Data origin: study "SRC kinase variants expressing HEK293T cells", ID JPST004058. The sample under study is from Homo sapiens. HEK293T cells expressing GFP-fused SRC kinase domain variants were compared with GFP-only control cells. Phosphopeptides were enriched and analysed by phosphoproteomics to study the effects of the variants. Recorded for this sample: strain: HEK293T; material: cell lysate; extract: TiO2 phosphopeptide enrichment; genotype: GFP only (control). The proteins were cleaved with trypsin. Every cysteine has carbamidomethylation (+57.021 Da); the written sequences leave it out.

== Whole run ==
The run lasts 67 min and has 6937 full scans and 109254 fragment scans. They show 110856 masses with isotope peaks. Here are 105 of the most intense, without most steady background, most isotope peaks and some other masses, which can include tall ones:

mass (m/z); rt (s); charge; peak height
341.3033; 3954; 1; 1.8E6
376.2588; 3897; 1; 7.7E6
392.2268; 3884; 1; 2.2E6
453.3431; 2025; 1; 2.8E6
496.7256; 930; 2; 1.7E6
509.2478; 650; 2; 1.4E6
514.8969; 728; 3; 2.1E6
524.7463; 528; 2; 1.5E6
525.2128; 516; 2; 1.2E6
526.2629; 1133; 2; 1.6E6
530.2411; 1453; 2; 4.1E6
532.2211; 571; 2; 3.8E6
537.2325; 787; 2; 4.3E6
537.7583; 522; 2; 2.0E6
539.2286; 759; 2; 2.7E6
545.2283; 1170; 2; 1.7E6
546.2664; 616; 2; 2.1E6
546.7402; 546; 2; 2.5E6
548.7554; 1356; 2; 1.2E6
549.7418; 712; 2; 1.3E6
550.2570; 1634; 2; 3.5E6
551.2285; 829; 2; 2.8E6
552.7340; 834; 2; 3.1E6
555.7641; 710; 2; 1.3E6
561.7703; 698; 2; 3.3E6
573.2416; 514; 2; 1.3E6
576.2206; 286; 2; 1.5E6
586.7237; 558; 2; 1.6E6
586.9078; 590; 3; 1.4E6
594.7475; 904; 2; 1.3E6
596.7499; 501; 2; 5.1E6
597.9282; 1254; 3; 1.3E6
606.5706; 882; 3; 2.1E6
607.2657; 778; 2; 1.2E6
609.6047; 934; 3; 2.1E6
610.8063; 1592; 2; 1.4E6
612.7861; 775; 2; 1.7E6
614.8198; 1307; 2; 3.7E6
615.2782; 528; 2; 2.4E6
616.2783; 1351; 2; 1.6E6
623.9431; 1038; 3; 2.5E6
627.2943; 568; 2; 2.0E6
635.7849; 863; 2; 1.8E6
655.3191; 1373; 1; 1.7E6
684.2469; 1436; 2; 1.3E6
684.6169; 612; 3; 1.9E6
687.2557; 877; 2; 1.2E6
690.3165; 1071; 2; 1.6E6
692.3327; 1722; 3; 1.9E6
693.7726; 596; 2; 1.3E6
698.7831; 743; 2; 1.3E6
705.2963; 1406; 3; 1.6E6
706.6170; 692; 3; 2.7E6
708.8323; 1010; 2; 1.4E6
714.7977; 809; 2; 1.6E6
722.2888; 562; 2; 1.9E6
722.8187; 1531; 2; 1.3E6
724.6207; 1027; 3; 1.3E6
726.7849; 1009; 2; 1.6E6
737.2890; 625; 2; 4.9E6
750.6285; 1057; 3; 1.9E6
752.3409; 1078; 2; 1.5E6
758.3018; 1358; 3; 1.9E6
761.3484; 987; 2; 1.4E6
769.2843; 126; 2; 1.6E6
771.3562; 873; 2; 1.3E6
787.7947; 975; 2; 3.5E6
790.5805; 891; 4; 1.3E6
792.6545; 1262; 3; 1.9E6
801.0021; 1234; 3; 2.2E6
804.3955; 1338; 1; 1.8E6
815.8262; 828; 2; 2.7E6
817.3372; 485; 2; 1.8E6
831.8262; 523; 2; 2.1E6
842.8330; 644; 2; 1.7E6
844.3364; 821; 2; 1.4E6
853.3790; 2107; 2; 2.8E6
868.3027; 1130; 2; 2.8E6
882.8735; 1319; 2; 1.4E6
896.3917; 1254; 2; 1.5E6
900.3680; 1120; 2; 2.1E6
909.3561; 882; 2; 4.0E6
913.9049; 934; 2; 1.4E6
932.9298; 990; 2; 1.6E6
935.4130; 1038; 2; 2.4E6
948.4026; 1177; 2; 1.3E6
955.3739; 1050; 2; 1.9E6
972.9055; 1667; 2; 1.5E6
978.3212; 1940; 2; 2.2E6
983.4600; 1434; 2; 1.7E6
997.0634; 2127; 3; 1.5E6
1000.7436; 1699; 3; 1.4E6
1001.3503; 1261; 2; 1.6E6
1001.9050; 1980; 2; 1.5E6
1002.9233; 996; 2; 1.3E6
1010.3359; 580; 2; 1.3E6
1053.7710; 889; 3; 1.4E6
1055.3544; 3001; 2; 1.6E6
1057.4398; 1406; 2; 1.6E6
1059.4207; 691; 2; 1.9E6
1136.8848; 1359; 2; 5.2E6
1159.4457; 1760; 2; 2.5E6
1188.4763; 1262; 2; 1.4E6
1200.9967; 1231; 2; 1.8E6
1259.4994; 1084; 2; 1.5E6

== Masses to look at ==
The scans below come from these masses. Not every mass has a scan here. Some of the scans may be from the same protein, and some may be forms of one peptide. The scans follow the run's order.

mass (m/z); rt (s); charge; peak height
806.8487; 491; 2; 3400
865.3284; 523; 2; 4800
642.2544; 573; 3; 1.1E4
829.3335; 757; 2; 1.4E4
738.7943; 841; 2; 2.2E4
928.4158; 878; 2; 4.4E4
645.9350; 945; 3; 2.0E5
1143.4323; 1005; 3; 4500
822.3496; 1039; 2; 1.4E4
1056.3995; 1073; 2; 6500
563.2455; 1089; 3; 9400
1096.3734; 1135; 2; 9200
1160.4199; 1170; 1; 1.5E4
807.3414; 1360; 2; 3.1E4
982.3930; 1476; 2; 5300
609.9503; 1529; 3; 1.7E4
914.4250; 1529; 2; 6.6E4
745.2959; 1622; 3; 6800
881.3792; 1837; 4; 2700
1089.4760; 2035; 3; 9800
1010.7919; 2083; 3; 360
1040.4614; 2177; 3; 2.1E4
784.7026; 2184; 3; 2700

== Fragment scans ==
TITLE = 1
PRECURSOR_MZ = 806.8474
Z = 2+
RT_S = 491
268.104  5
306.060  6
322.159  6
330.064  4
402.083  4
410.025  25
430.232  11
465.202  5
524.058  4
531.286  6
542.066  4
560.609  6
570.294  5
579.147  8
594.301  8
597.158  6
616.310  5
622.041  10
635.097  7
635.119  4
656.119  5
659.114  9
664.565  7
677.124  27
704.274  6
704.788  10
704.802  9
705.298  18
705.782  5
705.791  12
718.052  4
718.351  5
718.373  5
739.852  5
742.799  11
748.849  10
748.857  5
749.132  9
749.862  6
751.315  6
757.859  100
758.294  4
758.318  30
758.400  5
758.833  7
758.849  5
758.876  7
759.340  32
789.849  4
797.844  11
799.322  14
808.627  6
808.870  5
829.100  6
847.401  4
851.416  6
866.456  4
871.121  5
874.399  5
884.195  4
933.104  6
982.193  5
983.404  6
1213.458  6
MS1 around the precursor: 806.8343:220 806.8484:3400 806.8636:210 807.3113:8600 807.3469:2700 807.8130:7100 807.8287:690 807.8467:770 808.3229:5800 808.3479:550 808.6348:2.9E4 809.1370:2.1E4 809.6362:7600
Peptide call: RKDSEEEAAS[+79.9663]PEGK
Certainty: 0.90
Peaks accounted for:
| m/z | ion |
|---|---|
| 430.232 | y4 |
| 1213.458 | y11 |
| 616.310 | b5 |
| 874.399 | b7 |
| 570.294 | y6-H3PO4 |
| 757.859 | prec-H3PO4(2+) |
| 797.844 | prec-H2O(2+) |

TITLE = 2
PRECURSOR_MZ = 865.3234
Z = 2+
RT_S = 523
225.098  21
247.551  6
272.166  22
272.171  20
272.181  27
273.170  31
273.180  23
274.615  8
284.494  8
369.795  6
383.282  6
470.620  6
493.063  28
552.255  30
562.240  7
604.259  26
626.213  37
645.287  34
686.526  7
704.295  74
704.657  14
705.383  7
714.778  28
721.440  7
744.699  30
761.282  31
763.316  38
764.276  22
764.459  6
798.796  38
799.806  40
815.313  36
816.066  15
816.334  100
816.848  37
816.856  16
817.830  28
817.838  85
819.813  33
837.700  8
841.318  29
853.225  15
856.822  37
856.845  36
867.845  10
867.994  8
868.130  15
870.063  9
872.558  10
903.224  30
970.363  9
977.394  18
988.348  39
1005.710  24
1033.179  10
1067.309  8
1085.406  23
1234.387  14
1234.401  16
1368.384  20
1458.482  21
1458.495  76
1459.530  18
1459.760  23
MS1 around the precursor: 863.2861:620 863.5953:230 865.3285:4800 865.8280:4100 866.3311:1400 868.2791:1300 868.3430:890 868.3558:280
Peptide call: HSS[+79.9663]PHQSEDEEDPR
Certainty: 0.80
Not ruled out: HSSPHQS[+79.9663]EDEEDPR (0.10)
The peaks do not settle the modification site.
Peaks accounted for, assuming the first:
| m/z | ion |
|---|---|
| 272.171 | y2 |
| 645.287 | y5 |
| 225.098 | b2 |
| 626.213 | b5 |
| 1458.482 | b12 |
| 704.295 | y12-H3PO4(2+) |
| 816.334 | prec-H3PO4(2+) |
| 856.822 | prec-NH3(2+) |

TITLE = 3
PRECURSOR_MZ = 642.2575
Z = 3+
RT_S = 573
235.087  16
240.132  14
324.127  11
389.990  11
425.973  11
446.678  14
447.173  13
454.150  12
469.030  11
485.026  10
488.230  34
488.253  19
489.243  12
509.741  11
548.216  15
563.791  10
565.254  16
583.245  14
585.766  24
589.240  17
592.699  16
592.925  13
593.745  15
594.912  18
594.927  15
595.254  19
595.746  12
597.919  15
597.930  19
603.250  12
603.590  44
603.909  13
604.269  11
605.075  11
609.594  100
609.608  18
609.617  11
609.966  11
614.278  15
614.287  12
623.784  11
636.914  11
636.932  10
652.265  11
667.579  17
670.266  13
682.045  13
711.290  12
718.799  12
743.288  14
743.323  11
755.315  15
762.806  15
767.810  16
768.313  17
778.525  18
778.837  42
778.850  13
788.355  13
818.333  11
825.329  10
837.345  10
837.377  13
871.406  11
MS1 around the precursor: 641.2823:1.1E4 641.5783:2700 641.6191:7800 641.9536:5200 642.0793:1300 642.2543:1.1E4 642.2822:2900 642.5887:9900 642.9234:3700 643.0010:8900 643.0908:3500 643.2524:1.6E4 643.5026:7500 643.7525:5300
Peptide call: DHAEEGTS[+79.9663]EDGTKPDEK
Certainty: 0.40
Not ruled out: DHAEEGTSEDGT[+79.9663]KPDEK (0.30); DHAEEGT[+79.9663]SEDGTKPDEK (0.20)
The peaks do not settle the modification site.
Peaks accounted for, assuming the first:
| m/z | ion |
|---|---|
| 488.230 | y4 |
| 509.741 | y9(2+) |
| 603.909 | y16(3+) |
| 324.127 | b3 |
| 454.150 | b8(2+) |
| 871.406 | y8-H2O |
| 235.087 | b2-H2O |
| 670.266 | b13-H3PO4(2+) |
| 718.799 | b14-H3PO4(2+) |
| 609.594 | prec-H3PO4(3+) |

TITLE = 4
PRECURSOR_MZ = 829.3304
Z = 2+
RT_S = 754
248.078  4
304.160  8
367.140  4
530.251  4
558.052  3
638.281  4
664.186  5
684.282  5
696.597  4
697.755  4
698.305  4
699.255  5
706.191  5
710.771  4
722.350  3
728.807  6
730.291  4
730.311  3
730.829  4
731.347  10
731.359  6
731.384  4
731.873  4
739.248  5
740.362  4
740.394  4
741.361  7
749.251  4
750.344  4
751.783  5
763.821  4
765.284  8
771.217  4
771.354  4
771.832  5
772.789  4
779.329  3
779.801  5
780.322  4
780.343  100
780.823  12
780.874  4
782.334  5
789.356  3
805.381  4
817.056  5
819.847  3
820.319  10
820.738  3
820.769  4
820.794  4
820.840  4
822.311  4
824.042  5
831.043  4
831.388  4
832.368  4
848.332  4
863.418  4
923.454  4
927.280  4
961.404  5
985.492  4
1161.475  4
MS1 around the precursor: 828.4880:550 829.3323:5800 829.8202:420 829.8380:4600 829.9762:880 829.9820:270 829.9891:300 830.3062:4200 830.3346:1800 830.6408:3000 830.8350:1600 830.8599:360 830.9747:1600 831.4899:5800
Peptide call: KRS[+79.9663]WGHES[+79.9663]PEER
Certainty: 0.99
Peaks accounted for:
| m/z | ion |
|---|---|
| 304.160 | y2 |
| 530.251 | y4 |
| 765.284 | y11(2+) |
| 638.281 | b4 |
| 832.368 | b6 |
| 961.404 | b7 |
| 863.418 | b7-H3PO4 |
| 780.343 | prec-H3PO4(2+) |
| 820.319 | prec-H2O(2+) |

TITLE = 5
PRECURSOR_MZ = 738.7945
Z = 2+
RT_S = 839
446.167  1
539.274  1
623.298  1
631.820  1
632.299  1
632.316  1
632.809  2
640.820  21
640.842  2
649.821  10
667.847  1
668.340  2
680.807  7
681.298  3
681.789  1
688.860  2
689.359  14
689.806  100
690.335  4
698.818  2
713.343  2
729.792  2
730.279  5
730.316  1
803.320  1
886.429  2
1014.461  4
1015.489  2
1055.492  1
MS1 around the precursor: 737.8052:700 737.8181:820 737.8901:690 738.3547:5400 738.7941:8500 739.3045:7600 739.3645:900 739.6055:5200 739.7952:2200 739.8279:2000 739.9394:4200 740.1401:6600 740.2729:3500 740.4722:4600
Peptide call: S[+79.9663]RS[+79.9663]TTAHSWQR
Certainty: 0.35
Not ruled out: S[+79.9663]RSTT[+79.9663]AHSWQR (0.25); S[+79.9663]RST[+79.9663]TAHSWQR (0.20)
The peaks do not settle the modification site.
Peaks accounted for, assuming the first:
| m/z | ion |
|---|---|
| 713.343 | y5 |
| 1055.492 | y9-H3PO4 |
| 803.320 | b7-H3PO4 |
| 689.806 | prec-H3PO4(2+) |
| 729.792 | prec-H2O(2+) |
| 730.279 | prec-NH3(2+) |

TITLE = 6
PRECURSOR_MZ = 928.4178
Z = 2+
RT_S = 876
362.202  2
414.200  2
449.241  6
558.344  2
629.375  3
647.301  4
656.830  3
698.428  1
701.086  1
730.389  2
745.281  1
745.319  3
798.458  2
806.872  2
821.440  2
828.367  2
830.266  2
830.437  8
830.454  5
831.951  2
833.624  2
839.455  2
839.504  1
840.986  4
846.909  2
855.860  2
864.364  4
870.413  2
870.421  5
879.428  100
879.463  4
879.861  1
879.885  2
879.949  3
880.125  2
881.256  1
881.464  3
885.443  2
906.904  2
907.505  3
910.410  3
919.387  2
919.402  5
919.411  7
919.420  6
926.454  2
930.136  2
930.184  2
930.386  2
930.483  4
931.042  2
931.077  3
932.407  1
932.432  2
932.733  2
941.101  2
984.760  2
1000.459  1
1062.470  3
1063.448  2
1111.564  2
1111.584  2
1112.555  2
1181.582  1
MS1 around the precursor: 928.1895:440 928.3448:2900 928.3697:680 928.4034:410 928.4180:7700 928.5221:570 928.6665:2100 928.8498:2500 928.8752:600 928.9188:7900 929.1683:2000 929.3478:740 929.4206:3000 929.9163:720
Peptide call: LSS[+79.9663]LRASTSKS[+79.9663]ESSQK
Certainty: 0.35
Not ruled out: LSSLRAS[+79.9663]TSKS[+79.9663]ESSQK (0.15); LSSLRAST[+79.9663]SKS[+79.9663]ESSQK (0.10); LS[+79.9663]SLRASTSKS[+79.9663]ESSQK (0.05)
The peaks do not settle the modification site.
Peaks accounted for, assuming the first:
| m/z | ion |
|---|---|
| 449.241 | y4 |
| 745.281 | y6 |
| 828.367 | y14(2+) |
| 1111.564 | b10 |
| 647.301 | y6-H3PO4 |
| 798.458 | b8-H3PO4 |
| 879.428 | prec-H3PO4(2+) |
| 919.411 | prec-H2O(2+) |

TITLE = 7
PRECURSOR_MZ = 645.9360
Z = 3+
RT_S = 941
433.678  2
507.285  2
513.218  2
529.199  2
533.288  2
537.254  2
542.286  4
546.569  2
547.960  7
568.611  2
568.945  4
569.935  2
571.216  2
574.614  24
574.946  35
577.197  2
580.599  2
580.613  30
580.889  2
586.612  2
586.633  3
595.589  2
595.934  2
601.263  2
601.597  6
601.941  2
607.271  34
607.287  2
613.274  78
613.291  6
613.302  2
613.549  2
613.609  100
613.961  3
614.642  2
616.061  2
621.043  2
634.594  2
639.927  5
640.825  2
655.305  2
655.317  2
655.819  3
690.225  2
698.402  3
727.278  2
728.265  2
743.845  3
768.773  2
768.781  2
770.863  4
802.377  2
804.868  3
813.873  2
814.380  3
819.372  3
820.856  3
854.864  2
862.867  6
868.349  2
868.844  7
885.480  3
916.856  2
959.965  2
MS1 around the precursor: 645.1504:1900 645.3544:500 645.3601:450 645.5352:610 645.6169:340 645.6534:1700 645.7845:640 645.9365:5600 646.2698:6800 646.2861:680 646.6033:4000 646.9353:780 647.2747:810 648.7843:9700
Peptide call: LSS[+79.9663]LRASTSKS[+79.9663]ES[+79.9663]SQK
Certainty: 0.10
Not ruled out: LSS[+79.9663]LRASTSKS[+79.9663]ESS[+79.9663]QK (0.05); LS[+79.9663]SLRASTSKS[+79.9663]ES[+79.9663]SQK (0.05); LS[+79.9663]SLRASTSKS[+79.9663]ESS[+79.9663]QK (0.05)
The peaks do not settle the modification site.
Peaks accounted for, assuming the first:
| m/z | ion |
|---|---|
| 529.199 | y4 |
| 571.216 | y9(2+) |
| 868.349 | y14(2+) |
| 727.278 | y6-H3PO4 |
| 601.263 | y11-H3PO4(2+) |
| 862.867 | y15-H3PO4(2+) |
| 885.480 | b9-H3PO4 |
| 507.285 | b10-H3PO4(2+) |
| 655.305 | b12-H3PO4(2+) |
| 613.274 | prec-H3PO4(3+) |
| 639.927 | prec-H2O(3+) |

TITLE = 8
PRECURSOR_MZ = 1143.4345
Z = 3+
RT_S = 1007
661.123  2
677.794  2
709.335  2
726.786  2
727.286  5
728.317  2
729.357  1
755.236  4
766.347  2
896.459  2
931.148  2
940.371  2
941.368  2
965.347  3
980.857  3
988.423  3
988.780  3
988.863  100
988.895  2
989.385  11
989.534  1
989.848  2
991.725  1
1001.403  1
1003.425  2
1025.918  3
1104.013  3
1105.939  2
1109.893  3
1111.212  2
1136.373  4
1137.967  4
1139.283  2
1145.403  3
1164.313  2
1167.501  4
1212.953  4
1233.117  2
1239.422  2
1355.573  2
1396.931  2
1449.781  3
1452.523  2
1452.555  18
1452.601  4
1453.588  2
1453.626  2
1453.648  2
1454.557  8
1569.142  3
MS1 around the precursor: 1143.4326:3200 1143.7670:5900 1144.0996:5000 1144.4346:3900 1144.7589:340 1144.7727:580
Peptide call: SDPPQCHT[+79.9663]DQDCLGERKCCY[+79.9663]LHCGFK
Certainty: 0.20
Not ruled out: S[+79.9663]DPPQCHTDQDCLGERKCCY[+79.9663]LHCGFK (0.20); S[+79.9663]DPPQCHT[+79.9663]DQDCLGERKCCYLHCGFK (0.15)
The peaks do not settle the modification site.
Peaks accounted for, assuming the first:
| m/z | ion |
|---|---|
| 1452.555 | y10 |
| 726.786 | y10(2+) |
| 1452.523 | y21(2+) |
| 988.863 | b16(2+) |
| 1212.953 | b19(2+) |
| 1025.918 | y15-NH3(2+) |

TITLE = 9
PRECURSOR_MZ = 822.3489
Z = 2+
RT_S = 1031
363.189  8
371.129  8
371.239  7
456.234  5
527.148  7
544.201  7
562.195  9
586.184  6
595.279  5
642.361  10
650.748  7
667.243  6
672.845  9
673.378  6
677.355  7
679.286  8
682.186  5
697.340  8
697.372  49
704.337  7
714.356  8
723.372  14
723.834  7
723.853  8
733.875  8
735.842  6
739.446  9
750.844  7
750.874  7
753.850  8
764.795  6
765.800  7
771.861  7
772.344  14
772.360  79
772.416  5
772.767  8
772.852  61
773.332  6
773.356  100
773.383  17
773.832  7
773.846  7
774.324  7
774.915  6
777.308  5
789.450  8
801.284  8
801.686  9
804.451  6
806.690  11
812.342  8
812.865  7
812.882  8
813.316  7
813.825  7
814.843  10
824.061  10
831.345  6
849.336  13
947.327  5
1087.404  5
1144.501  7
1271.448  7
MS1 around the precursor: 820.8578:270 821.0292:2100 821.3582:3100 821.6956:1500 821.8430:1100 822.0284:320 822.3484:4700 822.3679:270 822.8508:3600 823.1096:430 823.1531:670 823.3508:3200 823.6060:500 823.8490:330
Peptide call: GCTSSSSLS[+79.9663]PPRGDR
Certainty: 0.55
Peaks accounted for:
| m/z | ion |
|---|---|
| 697.372 | y6 |
| 667.243 | b7 |
| 947.327 | b9 |
| 562.195 | b6-H2O |
| 849.336 | b9-H3PO4 |
| 773.356 | prec-H3PO4(2+) |
| 813.825 | prec-NH3(2+) |

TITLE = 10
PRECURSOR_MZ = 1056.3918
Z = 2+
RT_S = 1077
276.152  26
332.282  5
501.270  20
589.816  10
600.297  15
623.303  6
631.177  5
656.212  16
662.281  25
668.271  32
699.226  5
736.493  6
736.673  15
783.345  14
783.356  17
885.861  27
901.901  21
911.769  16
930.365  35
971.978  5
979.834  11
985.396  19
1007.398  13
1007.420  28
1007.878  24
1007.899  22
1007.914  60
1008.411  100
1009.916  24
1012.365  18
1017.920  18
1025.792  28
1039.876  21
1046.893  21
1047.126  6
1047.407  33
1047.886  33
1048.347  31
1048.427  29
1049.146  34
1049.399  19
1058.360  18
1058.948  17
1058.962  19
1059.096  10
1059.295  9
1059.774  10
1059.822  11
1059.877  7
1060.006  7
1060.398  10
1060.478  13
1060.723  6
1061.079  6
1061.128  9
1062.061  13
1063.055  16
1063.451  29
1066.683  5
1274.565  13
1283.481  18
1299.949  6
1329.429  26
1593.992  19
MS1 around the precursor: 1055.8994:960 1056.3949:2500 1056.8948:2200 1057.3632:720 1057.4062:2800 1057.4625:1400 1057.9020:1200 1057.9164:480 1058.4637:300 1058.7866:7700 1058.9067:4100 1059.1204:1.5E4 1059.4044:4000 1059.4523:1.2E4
Peptide call: KGSLDS[+79.9663]DNDDSDCPYSEK
Certainty: 0.85
Peaks accounted for:
| m/z | ion |
|---|---|
| 276.152 | y2 |
| 623.303 | y5 |
| 783.345 | y6 |
| 985.396 | y8 |
| 501.270 | b5 |
| 668.271 | b6 |
| 1012.365 | b9 |
| 1329.429 | b12 |
| 656.212 | b12-H2O(2+) |
| 1007.398 | prec-H3PO4(2+) |
| 1047.886 | prec-NH3(2+) |
| 1007.899 | prec-H3PO4(2+) iso1 |

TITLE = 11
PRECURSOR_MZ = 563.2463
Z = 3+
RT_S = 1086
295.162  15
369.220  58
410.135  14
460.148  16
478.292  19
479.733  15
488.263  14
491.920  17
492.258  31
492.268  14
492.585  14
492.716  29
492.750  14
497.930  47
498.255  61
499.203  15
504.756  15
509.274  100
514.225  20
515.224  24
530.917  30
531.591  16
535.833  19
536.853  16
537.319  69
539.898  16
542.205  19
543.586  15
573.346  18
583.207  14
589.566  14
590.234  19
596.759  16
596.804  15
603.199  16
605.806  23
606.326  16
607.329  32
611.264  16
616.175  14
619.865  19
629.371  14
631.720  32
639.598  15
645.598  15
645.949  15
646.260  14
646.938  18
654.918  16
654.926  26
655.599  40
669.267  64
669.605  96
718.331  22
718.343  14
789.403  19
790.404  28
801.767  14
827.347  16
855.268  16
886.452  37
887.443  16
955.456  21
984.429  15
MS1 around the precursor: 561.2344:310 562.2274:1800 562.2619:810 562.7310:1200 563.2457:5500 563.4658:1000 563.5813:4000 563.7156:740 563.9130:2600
Peptide call: GPKPEPPGS[+79.9663]GS[+79.9663]PAPPR
Certainty: 0.90
Peaks accounted for:
| m/z | ion |
|---|---|
| 369.220 | y3 |
| 537.319 | y5 |
| 590.234 | y11(2+) |
| 509.274 | b5 |
| 606.326 | b6 |
| 984.429 | b10 |
| 492.716 | b10(2+) |
| 718.343 | y14-H3PO4(2+) |
| 886.452 | b10-H3PO4 |
| 611.264 | b13-H3PO4(2+) |

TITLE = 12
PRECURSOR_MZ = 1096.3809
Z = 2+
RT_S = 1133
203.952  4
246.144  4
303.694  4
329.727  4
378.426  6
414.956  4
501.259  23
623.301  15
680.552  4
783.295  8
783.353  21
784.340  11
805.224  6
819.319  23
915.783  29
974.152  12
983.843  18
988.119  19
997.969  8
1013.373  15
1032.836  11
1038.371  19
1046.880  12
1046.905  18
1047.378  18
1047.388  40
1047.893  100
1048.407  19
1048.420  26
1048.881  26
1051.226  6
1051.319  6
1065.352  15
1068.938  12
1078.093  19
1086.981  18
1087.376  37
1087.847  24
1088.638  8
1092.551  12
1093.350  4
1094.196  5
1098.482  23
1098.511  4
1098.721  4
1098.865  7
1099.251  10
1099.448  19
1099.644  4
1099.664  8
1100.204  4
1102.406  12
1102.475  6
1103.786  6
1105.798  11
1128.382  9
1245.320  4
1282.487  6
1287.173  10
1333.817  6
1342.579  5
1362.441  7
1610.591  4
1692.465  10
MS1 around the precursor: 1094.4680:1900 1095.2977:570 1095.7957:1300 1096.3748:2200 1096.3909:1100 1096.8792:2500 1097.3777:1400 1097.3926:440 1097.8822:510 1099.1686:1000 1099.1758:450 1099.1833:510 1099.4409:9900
Compared with scan 10, this peptide measures about 79.98 Da heavier. Shared peaks include scan 10's b5 and y5. Shifted by that mass: that scan's y8 to 1065.352.
Peptide call: KGSLDS[+79.9663]DNDDS[+79.9663]DCPYSEK
Certainty: 0.55
Peaks accounted for:
| m/z | ion |
|---|---|
| 623.301 | y5 |
| 1065.352 | y8 |
| 501.259 | b5 |
| 783.295 | b7 |
| 1047.388 | prec-H3PO4(2+) |
| 1087.376 | prec-H2O(2+) |
| 1087.847 | prec-NH3(2+) |

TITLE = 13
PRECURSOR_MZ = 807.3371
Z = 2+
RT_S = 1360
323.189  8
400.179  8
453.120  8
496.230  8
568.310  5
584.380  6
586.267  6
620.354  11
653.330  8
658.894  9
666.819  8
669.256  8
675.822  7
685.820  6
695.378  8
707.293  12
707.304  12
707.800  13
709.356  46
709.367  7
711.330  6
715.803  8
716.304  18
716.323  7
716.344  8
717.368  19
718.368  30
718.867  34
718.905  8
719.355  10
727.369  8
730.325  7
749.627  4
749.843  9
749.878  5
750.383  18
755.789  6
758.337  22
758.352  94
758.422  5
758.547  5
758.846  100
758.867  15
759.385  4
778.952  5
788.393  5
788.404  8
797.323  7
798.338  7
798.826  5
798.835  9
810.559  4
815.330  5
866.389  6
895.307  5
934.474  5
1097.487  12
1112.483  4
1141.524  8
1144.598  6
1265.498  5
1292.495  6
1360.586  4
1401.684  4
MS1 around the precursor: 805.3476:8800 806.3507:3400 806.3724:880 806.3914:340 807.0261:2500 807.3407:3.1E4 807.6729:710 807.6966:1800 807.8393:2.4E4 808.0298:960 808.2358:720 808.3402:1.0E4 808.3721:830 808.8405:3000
Peptide call: IYRS[+79.9663]QS[+79.9663]PHYFR
Certainty: 0.65
Not ruled out: IY[+79.9663]RSQS[+79.9663]PHYFR (0.15)
The peaks do not settle the modification site.
Peaks accounted for, assuming the first:
| m/z | ion |
|---|---|
| 719.355 | y5 |
| 669.256 | y9(2+) |
| 895.307 | b6 |
| 1292.495 | b9 |
| 788.393 | y6-H3PO4 |
| 797.323 | b6-H3PO4 |
| 758.352 | prec-H3PO4(2+) |
| 798.338 | prec-H2O(2+) |
| 798.826 | prec-NH3(2+) |
| 798.835 | prec-H2O(2+) iso1 |

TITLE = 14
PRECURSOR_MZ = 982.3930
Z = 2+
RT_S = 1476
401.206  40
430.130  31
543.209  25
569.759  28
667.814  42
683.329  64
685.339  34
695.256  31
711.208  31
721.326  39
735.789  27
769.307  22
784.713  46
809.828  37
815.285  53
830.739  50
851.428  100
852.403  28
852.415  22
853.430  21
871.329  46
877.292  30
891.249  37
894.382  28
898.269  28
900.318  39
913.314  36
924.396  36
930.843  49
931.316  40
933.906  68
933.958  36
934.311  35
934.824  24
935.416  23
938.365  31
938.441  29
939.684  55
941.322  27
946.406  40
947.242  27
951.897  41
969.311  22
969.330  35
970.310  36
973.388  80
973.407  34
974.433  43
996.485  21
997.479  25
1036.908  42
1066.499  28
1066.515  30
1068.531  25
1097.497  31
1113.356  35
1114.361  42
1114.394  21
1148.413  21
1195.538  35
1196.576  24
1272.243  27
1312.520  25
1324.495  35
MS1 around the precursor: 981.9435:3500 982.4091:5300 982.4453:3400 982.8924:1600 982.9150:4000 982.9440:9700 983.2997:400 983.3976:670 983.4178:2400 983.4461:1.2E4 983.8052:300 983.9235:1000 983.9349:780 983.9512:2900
Peptide call: DEDS[+79.9663]LEEAGSPAPGPCPR
Certainty: 0.75
Peaks accounted for:
| m/z | ion |
|---|---|
| 683.329 | y6 |
| 851.428 | y8 |
| 938.441 | y9 |
| 1066.515 | y11 |
| 1195.538 | y12 |
| 898.269 | b7 |
| 969.311 | b8 |
| 1113.356 | b10 |
| 871.329 | b8-H3PO4 |
| 973.388 | prec-H2O(2+) |
| 1114.361 | b10 iso1 |

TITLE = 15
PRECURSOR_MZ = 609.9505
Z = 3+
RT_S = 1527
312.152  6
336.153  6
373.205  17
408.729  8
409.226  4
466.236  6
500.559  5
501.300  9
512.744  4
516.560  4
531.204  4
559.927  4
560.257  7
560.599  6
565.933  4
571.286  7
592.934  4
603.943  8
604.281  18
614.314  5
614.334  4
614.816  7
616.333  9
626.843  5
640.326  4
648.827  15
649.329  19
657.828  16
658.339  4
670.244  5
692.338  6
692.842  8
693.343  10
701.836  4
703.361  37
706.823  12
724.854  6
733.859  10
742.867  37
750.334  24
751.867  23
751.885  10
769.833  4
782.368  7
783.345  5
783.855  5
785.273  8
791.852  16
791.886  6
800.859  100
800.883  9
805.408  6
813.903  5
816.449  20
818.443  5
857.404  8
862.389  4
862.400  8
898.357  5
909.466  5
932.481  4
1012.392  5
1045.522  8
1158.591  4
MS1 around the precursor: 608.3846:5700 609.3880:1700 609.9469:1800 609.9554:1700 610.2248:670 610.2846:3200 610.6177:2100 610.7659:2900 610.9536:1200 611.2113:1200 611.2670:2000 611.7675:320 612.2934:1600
Peptide call: NLTSSS[+79.9663]LNDISDKPEK
Certainty: 0.90
Not ruled out: NLTSS[+79.9663]SLNDISDKPEK (0.10)
The peaks do not settle the modification site.
Peaks accounted for, assuming the first:
| m/z | ion |
|---|---|
| 373.205 | y3 |
| 501.300 | y4 |
| 616.333 | y5 |
| 703.361 | y6 |
| 816.449 | y7 |
| 408.729 | y7(2+) |
| 466.236 | y8(2+) |
| 1045.522 | y9 |
| 1158.591 | y10 |
| 706.823 | y12(2+) |
| 750.334 | y13(2+) |
| 500.559 | y13(3+) |
| 800.859 | y14(2+) |
| 857.404 | y15(2+) |
| 670.244 | b6 |
| 1012.392 | b9 |
| 571.286 | y10-NH3(2+) |
| 614.314 | y11-H3PO4(2+) |
| 657.828 | y12-H3PO4(2+) |
| 751.867 | y14-H3PO4(2+) |
| 791.852 | y14-H2O(2+) |
| 312.152 | b3-NH3 |
| 603.943 | prec-H2O(3+) |
| 604.281 | prec-NH3(3+) |
| 614.816 | y11-H3PO4(2+) iso1 |

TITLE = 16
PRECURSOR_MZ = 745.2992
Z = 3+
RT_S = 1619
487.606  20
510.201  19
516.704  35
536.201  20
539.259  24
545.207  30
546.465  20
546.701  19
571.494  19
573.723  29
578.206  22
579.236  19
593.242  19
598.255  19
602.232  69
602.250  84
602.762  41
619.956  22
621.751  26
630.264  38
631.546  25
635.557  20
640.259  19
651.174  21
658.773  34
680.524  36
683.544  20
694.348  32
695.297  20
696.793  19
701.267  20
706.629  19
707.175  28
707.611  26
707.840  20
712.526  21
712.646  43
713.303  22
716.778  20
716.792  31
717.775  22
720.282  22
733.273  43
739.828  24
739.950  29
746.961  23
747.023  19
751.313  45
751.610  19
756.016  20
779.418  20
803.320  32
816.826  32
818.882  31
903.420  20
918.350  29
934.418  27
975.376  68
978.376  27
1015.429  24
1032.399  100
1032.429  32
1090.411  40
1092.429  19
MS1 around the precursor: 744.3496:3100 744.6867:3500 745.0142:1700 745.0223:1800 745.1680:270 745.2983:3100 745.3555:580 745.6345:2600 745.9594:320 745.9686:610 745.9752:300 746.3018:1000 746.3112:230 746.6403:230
Peptide call: HSM[+15.9949]GPGGYGDNLGGGQMY[+79.9663]SPR
Certainty: 0.90
Peaks accounted for:
| m/z | ion |
|---|---|
| 602.232 | y4 |
| 733.273 | y5 |
| 918.350 | y7 |
| 1032.399 | y9 |
| 516.704 | y9(2+) |
| 640.259 | b7 |
| 803.320 | b8 |
| 975.376 | b10 |
| 545.207 | b11(2+) |
| 630.264 | b13(2+) |
| 658.773 | b14(2+) |
| 751.313 | b16(2+) |
| 816.826 | b17(2+) |
| 536.201 | b11-H2O(2+) |
| 593.242 | b12-NH3(2+) |
| 621.751 | b13-NH3(2+) |
| 712.646 | prec-H3PO4(3+) |

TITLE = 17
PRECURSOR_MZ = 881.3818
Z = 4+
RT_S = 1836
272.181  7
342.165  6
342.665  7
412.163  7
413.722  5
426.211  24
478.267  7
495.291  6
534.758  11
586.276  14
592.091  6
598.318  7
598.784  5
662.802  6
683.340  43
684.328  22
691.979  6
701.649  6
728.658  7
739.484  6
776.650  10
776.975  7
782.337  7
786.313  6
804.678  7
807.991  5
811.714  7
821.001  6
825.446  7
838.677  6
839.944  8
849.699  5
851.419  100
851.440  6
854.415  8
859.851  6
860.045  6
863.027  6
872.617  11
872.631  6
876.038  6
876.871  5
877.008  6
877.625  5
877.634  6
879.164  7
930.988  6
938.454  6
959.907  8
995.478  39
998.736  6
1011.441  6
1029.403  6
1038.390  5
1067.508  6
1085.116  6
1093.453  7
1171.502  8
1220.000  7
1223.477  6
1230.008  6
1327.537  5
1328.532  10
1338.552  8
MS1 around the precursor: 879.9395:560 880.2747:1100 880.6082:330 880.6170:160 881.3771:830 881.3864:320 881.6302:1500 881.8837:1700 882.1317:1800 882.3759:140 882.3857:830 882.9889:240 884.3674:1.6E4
Peptide call: QVLTAPGSAGQPRS[+79.9663]EDEDS[+79.9663]LEEAGSPAPGPCPR
Certainty: 0.25
Not ruled out: QVLT[+79.9663]APGSAGQPRSEDEDS[+79.9663]LEEAGSPAPGPCPR (0.20); QVLT[+79.9663]APGSAGQPRS[+79.9663]EDEDSLEEAGSPAPGPCPR (0.15); QVLT[+79.9663]APGS[+79.9663]AGQPRSEDEDSLEEAGSPAPGPCPR (0.10)
The peaks do not settle the modification site.
Peaks accounted for, assuming the first:
| m/z | ion |
|---|---|
| 586.276 | y5 |
| 683.340 | y6 |
| 342.165 | y6(2+) |
| 851.419 | y8 |
| 426.211 | y8(2+) |
| 938.454 | y9 |
| 995.478 | y10 |
| 662.802 | y13(2+) |
| 825.446 | b9 |
| 959.907 | b18(2+) |
| 1038.390 | y19-NH3(2+) |
| 495.291 | b5-H2O |
| 1220.000 | b22-H2O(2+) |
| 1327.537 | b25-H2O(2+) |
| 876.871 | prec-H2O(4+) |
| 412.163 | internal PGPC |

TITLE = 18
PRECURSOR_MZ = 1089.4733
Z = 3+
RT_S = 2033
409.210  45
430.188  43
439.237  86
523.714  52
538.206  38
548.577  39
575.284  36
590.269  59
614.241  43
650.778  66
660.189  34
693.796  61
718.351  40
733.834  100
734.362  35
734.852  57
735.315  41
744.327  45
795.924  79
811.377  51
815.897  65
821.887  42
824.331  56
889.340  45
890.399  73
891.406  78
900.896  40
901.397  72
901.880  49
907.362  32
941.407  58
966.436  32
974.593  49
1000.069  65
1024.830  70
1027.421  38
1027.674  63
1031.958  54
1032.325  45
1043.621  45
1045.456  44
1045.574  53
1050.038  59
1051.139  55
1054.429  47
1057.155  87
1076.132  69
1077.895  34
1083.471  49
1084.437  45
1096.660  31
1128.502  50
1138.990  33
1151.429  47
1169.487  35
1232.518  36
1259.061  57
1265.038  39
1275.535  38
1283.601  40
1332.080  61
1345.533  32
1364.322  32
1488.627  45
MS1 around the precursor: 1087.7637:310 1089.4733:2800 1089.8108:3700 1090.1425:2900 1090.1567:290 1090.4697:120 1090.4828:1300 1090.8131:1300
Peptide call: RNS[+79.9663]VDTATSSSLSTPSEPLSPTSS[+79.9663]LGEERN
Certainty: 0.25
Not ruled out: RNS[+79.9663]VDTATSSSLSTPSEPLSPTS[+79.9663]SLGEERN (0.20); RNS[+79.9663]VDTATSSSLSTPSEPLSPT[+79.9663]SSLGEERN (0.15); RNSVDT[+79.9663]ATSSSLSTPSEPLSPTSS[+79.9663]LGEERN (0.05)
The peaks do not settle the modification site.
Peaks accounted for, assuming the first:
| m/z | ion |
|---|---|
| 1169.487 | y10 |
| 733.834 | y13(2+) |
| 890.399 | y16(2+) |
| 824.331 | b7 |
| 693.796 | b13(2+) |
| 744.327 | b14(2+) |
| 900.896 | b17(2+) |
| 1275.535 | b24(2+) |
| 1332.080 | b25(2+) |
| 1054.429 | y9-H2O |
| 1031.958 | y19-H2O(2+) |
| 439.237 | b4-H3PO4 |
| 907.362 | b8-H2O |
| 735.315 | b14-H2O(2+) |
| 1083.471 | prec-H2O(3+) |
| 901.397 | b17(2+) iso1 |

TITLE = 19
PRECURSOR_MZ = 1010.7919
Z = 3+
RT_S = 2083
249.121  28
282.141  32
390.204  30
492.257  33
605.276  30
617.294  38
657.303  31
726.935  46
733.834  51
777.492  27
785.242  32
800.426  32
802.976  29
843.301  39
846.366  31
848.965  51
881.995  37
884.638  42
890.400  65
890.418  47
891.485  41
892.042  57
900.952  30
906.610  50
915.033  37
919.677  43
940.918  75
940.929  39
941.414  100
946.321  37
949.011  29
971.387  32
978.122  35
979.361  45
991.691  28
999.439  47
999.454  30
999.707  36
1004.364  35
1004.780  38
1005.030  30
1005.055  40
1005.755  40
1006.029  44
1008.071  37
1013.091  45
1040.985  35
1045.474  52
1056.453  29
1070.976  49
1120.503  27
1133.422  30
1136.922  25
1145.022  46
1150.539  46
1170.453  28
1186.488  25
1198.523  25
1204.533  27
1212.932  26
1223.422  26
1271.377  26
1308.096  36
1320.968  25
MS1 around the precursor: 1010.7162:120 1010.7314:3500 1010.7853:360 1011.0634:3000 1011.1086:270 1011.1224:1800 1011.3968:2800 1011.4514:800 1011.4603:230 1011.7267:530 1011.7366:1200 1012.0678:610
Peptide call: NSVDTATSSSLSTPSEPLSPTSS[+79.9663]LGEERN
Certainty: 0.45
Not ruled out: NSVDTATSSSLSTPSEPLSPTS[+79.9663]SLGEERN (0.15)
The peaks do not settle the modification site.
Peaks accounted for, assuming the first:
| m/z | ion |
|---|---|
| 971.387 | y8 |
| 733.834 | y13(2+) |
| 890.400 | y16(2+) |
| 940.918 | y17(2+) |
| 1040.985 | y19(2+) |
| 1308.096 | y25(2+) |
| 1150.539 | b12 |
| 978.122 | prec-H3PO4(3+) |
| 1004.780 | prec-H2O(3+) |
| 941.414 | y17(2+) iso1 |

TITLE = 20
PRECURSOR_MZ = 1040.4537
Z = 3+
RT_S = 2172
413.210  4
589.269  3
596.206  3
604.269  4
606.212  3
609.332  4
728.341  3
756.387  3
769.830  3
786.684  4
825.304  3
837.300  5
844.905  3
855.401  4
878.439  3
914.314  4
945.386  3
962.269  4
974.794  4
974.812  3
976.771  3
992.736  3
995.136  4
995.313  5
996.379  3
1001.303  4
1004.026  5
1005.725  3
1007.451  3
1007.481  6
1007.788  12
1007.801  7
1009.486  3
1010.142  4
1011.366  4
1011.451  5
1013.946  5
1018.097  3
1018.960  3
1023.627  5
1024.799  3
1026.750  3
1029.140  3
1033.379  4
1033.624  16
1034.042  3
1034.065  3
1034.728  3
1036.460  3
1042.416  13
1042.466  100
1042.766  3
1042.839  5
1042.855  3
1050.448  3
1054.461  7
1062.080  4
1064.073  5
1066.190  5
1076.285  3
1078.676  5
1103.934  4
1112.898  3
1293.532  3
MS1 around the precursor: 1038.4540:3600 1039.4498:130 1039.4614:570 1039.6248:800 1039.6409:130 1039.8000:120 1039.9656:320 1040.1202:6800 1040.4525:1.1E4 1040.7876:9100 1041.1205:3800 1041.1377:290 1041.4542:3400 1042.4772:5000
Peptide call: GHNEGNQS[+79.9663]LISAEPIVVSS[+79.9663]DEEGPVEHK isolated at M+1
Certainty: 0.10
Not ruled out: GHNEGNQS[+79.9663]LISAEPIVVS[+79.9663]SDEEGPVEHK isolated at M+1 (0.05); GHNEGNQSLIS[+79.9663]AEPIVVSS[+79.9663]DEEGPVEHK isolated at M+1 (0.05); GHNEGNQSLISAEPIVVS[+79.9663]S[+79.9663]DEEGPVEHK isolated at M+1 (0.05)
The peaks do not settle the modification site.
Peaks accounted for, assuming the first:
| m/z | ion |
|---|---|
| 413.210 | y3 |
| 609.332 | y5 |
| 1042.466 | y19-H2O(2+) |
| 1007.451 | prec-H3PO4(3+) |
| 1007.788 | prec-H3PO4(3+) iso1 |

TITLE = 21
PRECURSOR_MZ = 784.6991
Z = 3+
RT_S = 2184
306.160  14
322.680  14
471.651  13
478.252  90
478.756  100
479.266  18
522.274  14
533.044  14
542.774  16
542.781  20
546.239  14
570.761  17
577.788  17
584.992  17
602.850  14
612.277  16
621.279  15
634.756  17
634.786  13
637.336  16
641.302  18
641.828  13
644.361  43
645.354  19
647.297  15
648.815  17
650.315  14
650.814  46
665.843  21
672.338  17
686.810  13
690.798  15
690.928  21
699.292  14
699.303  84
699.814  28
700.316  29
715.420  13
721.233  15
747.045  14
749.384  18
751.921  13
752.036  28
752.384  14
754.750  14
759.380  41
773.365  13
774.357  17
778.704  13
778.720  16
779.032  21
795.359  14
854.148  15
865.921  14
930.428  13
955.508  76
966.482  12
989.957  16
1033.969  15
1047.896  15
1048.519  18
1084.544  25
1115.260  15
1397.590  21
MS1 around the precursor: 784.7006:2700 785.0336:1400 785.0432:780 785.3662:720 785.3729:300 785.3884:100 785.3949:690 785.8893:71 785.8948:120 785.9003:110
Peptide call: TGLSIRSS[+79.9663]QEEEPVDPQLMR
Certainty: 0.40
Not ruled out: TGLS[+79.9663]IRSSQEEEPVDPQLMR (0.25); TGLSIRS[+79.9663]SQEEEPVDPQLMR (0.15); T[+79.9663]GLSIRSSQEEEPVDPQLMR (0.05)
The peaks do not settle the modification site.
Peaks accounted for, assuming the first:
| m/z | ion |
|---|---|
| 306.160 | y2 |
| 644.361 | y5 |
| 322.680 | y5(2+) |
| 759.380 | y6 |
| 955.508 | y8 |
| 478.252 | y8(2+) |
| 1084.544 | y9 |
| 542.774 | y9(2+) |
| 715.420 | b7 |
| 634.786 | b11(2+) |
| 1397.590 | b12 |
| 699.303 | b12(2+) |
| 1048.519 | y18-H3PO4(2+) |
| 650.315 | b12-H3PO4(2+) |
| 690.798 | b12-NH3(2+) |
| 752.036 | prec-H3PO4(3+) |
| 778.704 | prec-H2O(3+) |
| 779.032 | prec-NH3(3+) |
| 478.756 | y8(2+) iso1 |

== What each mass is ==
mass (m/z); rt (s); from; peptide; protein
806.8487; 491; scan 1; RKDSEEEAAS[+79.9663]PEGK; FANCE
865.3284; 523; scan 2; HSS[+79.9663]PHQSEDEEDPR (site uncertain); GYS1
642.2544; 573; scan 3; DHAEEGTS[+79.9663]EDGTKPDEK (site uncertain); GPATCH8
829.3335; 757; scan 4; KRS[+79.9663]WGHES[+79.9663]PEER; GPATCH8
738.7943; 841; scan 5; S[+79.9663]RS[+79.9663]TTAHSWQR (only a guess); GPATCH8, if the peptide is right
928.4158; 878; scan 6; LSS[+79.9663]LRASTSKS[+79.9663]ESSQK (only a guess); RPS6, if the peptide is right
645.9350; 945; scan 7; LSS[+79.9663]LRASTSKS[+79.9663]ES[+79.9663]SQK (only a guess); RPS6, if the peptide is right
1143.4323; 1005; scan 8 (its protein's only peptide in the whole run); SDPPQCHT[+79.9663]DQDCLGERKCCY[+79.9663]LHCGFK (only a guess); WFDC12, if the peptide is right (rests on one peptide)
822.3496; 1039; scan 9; GCTSSSSLS[+79.9663]PPRGDR (uncertain); RNPC3, if the peptide is right
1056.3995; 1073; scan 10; KGSLDS[+79.9663]DNDDSDCPYSEK; SLC4A4
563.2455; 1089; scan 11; GPKPEPPGS[+79.9663]GS[+79.9663]PAPPR; GPATCH8
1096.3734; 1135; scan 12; KGSLDS[+79.9663]DNDDS[+79.9663]DCPYSEK (uncertain); SLC4A4, if the peptide is right
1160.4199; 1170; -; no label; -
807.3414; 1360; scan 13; IYRS[+79.9663]QS[+79.9663]PHYFR (uncertain); GPATCH8, if the peptide is right
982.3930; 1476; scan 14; DEDS[+79.9663]LEEAGSPAPGPCPR (uncertain); KLHDC4, if the peptide is right
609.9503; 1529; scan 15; NLTSSS[+79.9663]LNDISDKPEK (site uncertain); SLC4A4
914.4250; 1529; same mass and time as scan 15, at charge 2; NLTSSS[+79.9663]LNDISDKPEK (site uncertain); SLC4A4
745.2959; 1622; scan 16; HSM[+15.9949]GPGGYGDNLGGGQMY[+79.9663]SPR; PBX2
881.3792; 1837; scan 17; QVLTAPGSAGQPRS[+79.9663]EDEDS[+79.9663]LEEAGSPAPGPCPR (only a guess); KLHDC4, if the peptide is right
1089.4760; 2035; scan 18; RNS[+79.9663]VDTATSSSLSTPSEPLSPTSS[+79.9663]LGEERN (only a guess); GYS1, if the peptide is right
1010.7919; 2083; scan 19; NSVDTATSSSLSTPSEPLSPTSS[+79.9663]LGEERN (only a guess); GYS1, if the peptide is right
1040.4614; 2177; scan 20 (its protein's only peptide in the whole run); GHNEGNQS[+79.9663]LISAEPIVVSS[+79.9663]DEEGPVEHK isolated at M+1 (only a guess); SENP7, if the peptide is right (rests on one peptide)
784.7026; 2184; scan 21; TGLSIRSS[+79.9663]QEEEPVDPQLMR (site uncertain); PBX2

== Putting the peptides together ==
- Scans 3, 4 and 11: 3 peptides of G patch domain-containing protein 8 (GPATCH8, Q9UKJ3). These scans cover residues 321-337, 730-745 and 1007-1018 of its 1502 residues. Scans 5 and 13 may belong here too.
- Scans 10 and 15: 2 peptides of Electrogenic sodium bicarbonate cotransporter 1 (SLC4A4, Q9Y6R1). These scans cover residues 252-267 and 1024-1041 of its 1079 residues. Scan 12 may belong here too.
- Scans 16 and 21: 2 peptides of Pre-B-cell leukemia transcription factor 2 (PBX2, P40425). These scans cover residues 98-117 and 377-397 of its 430 residues.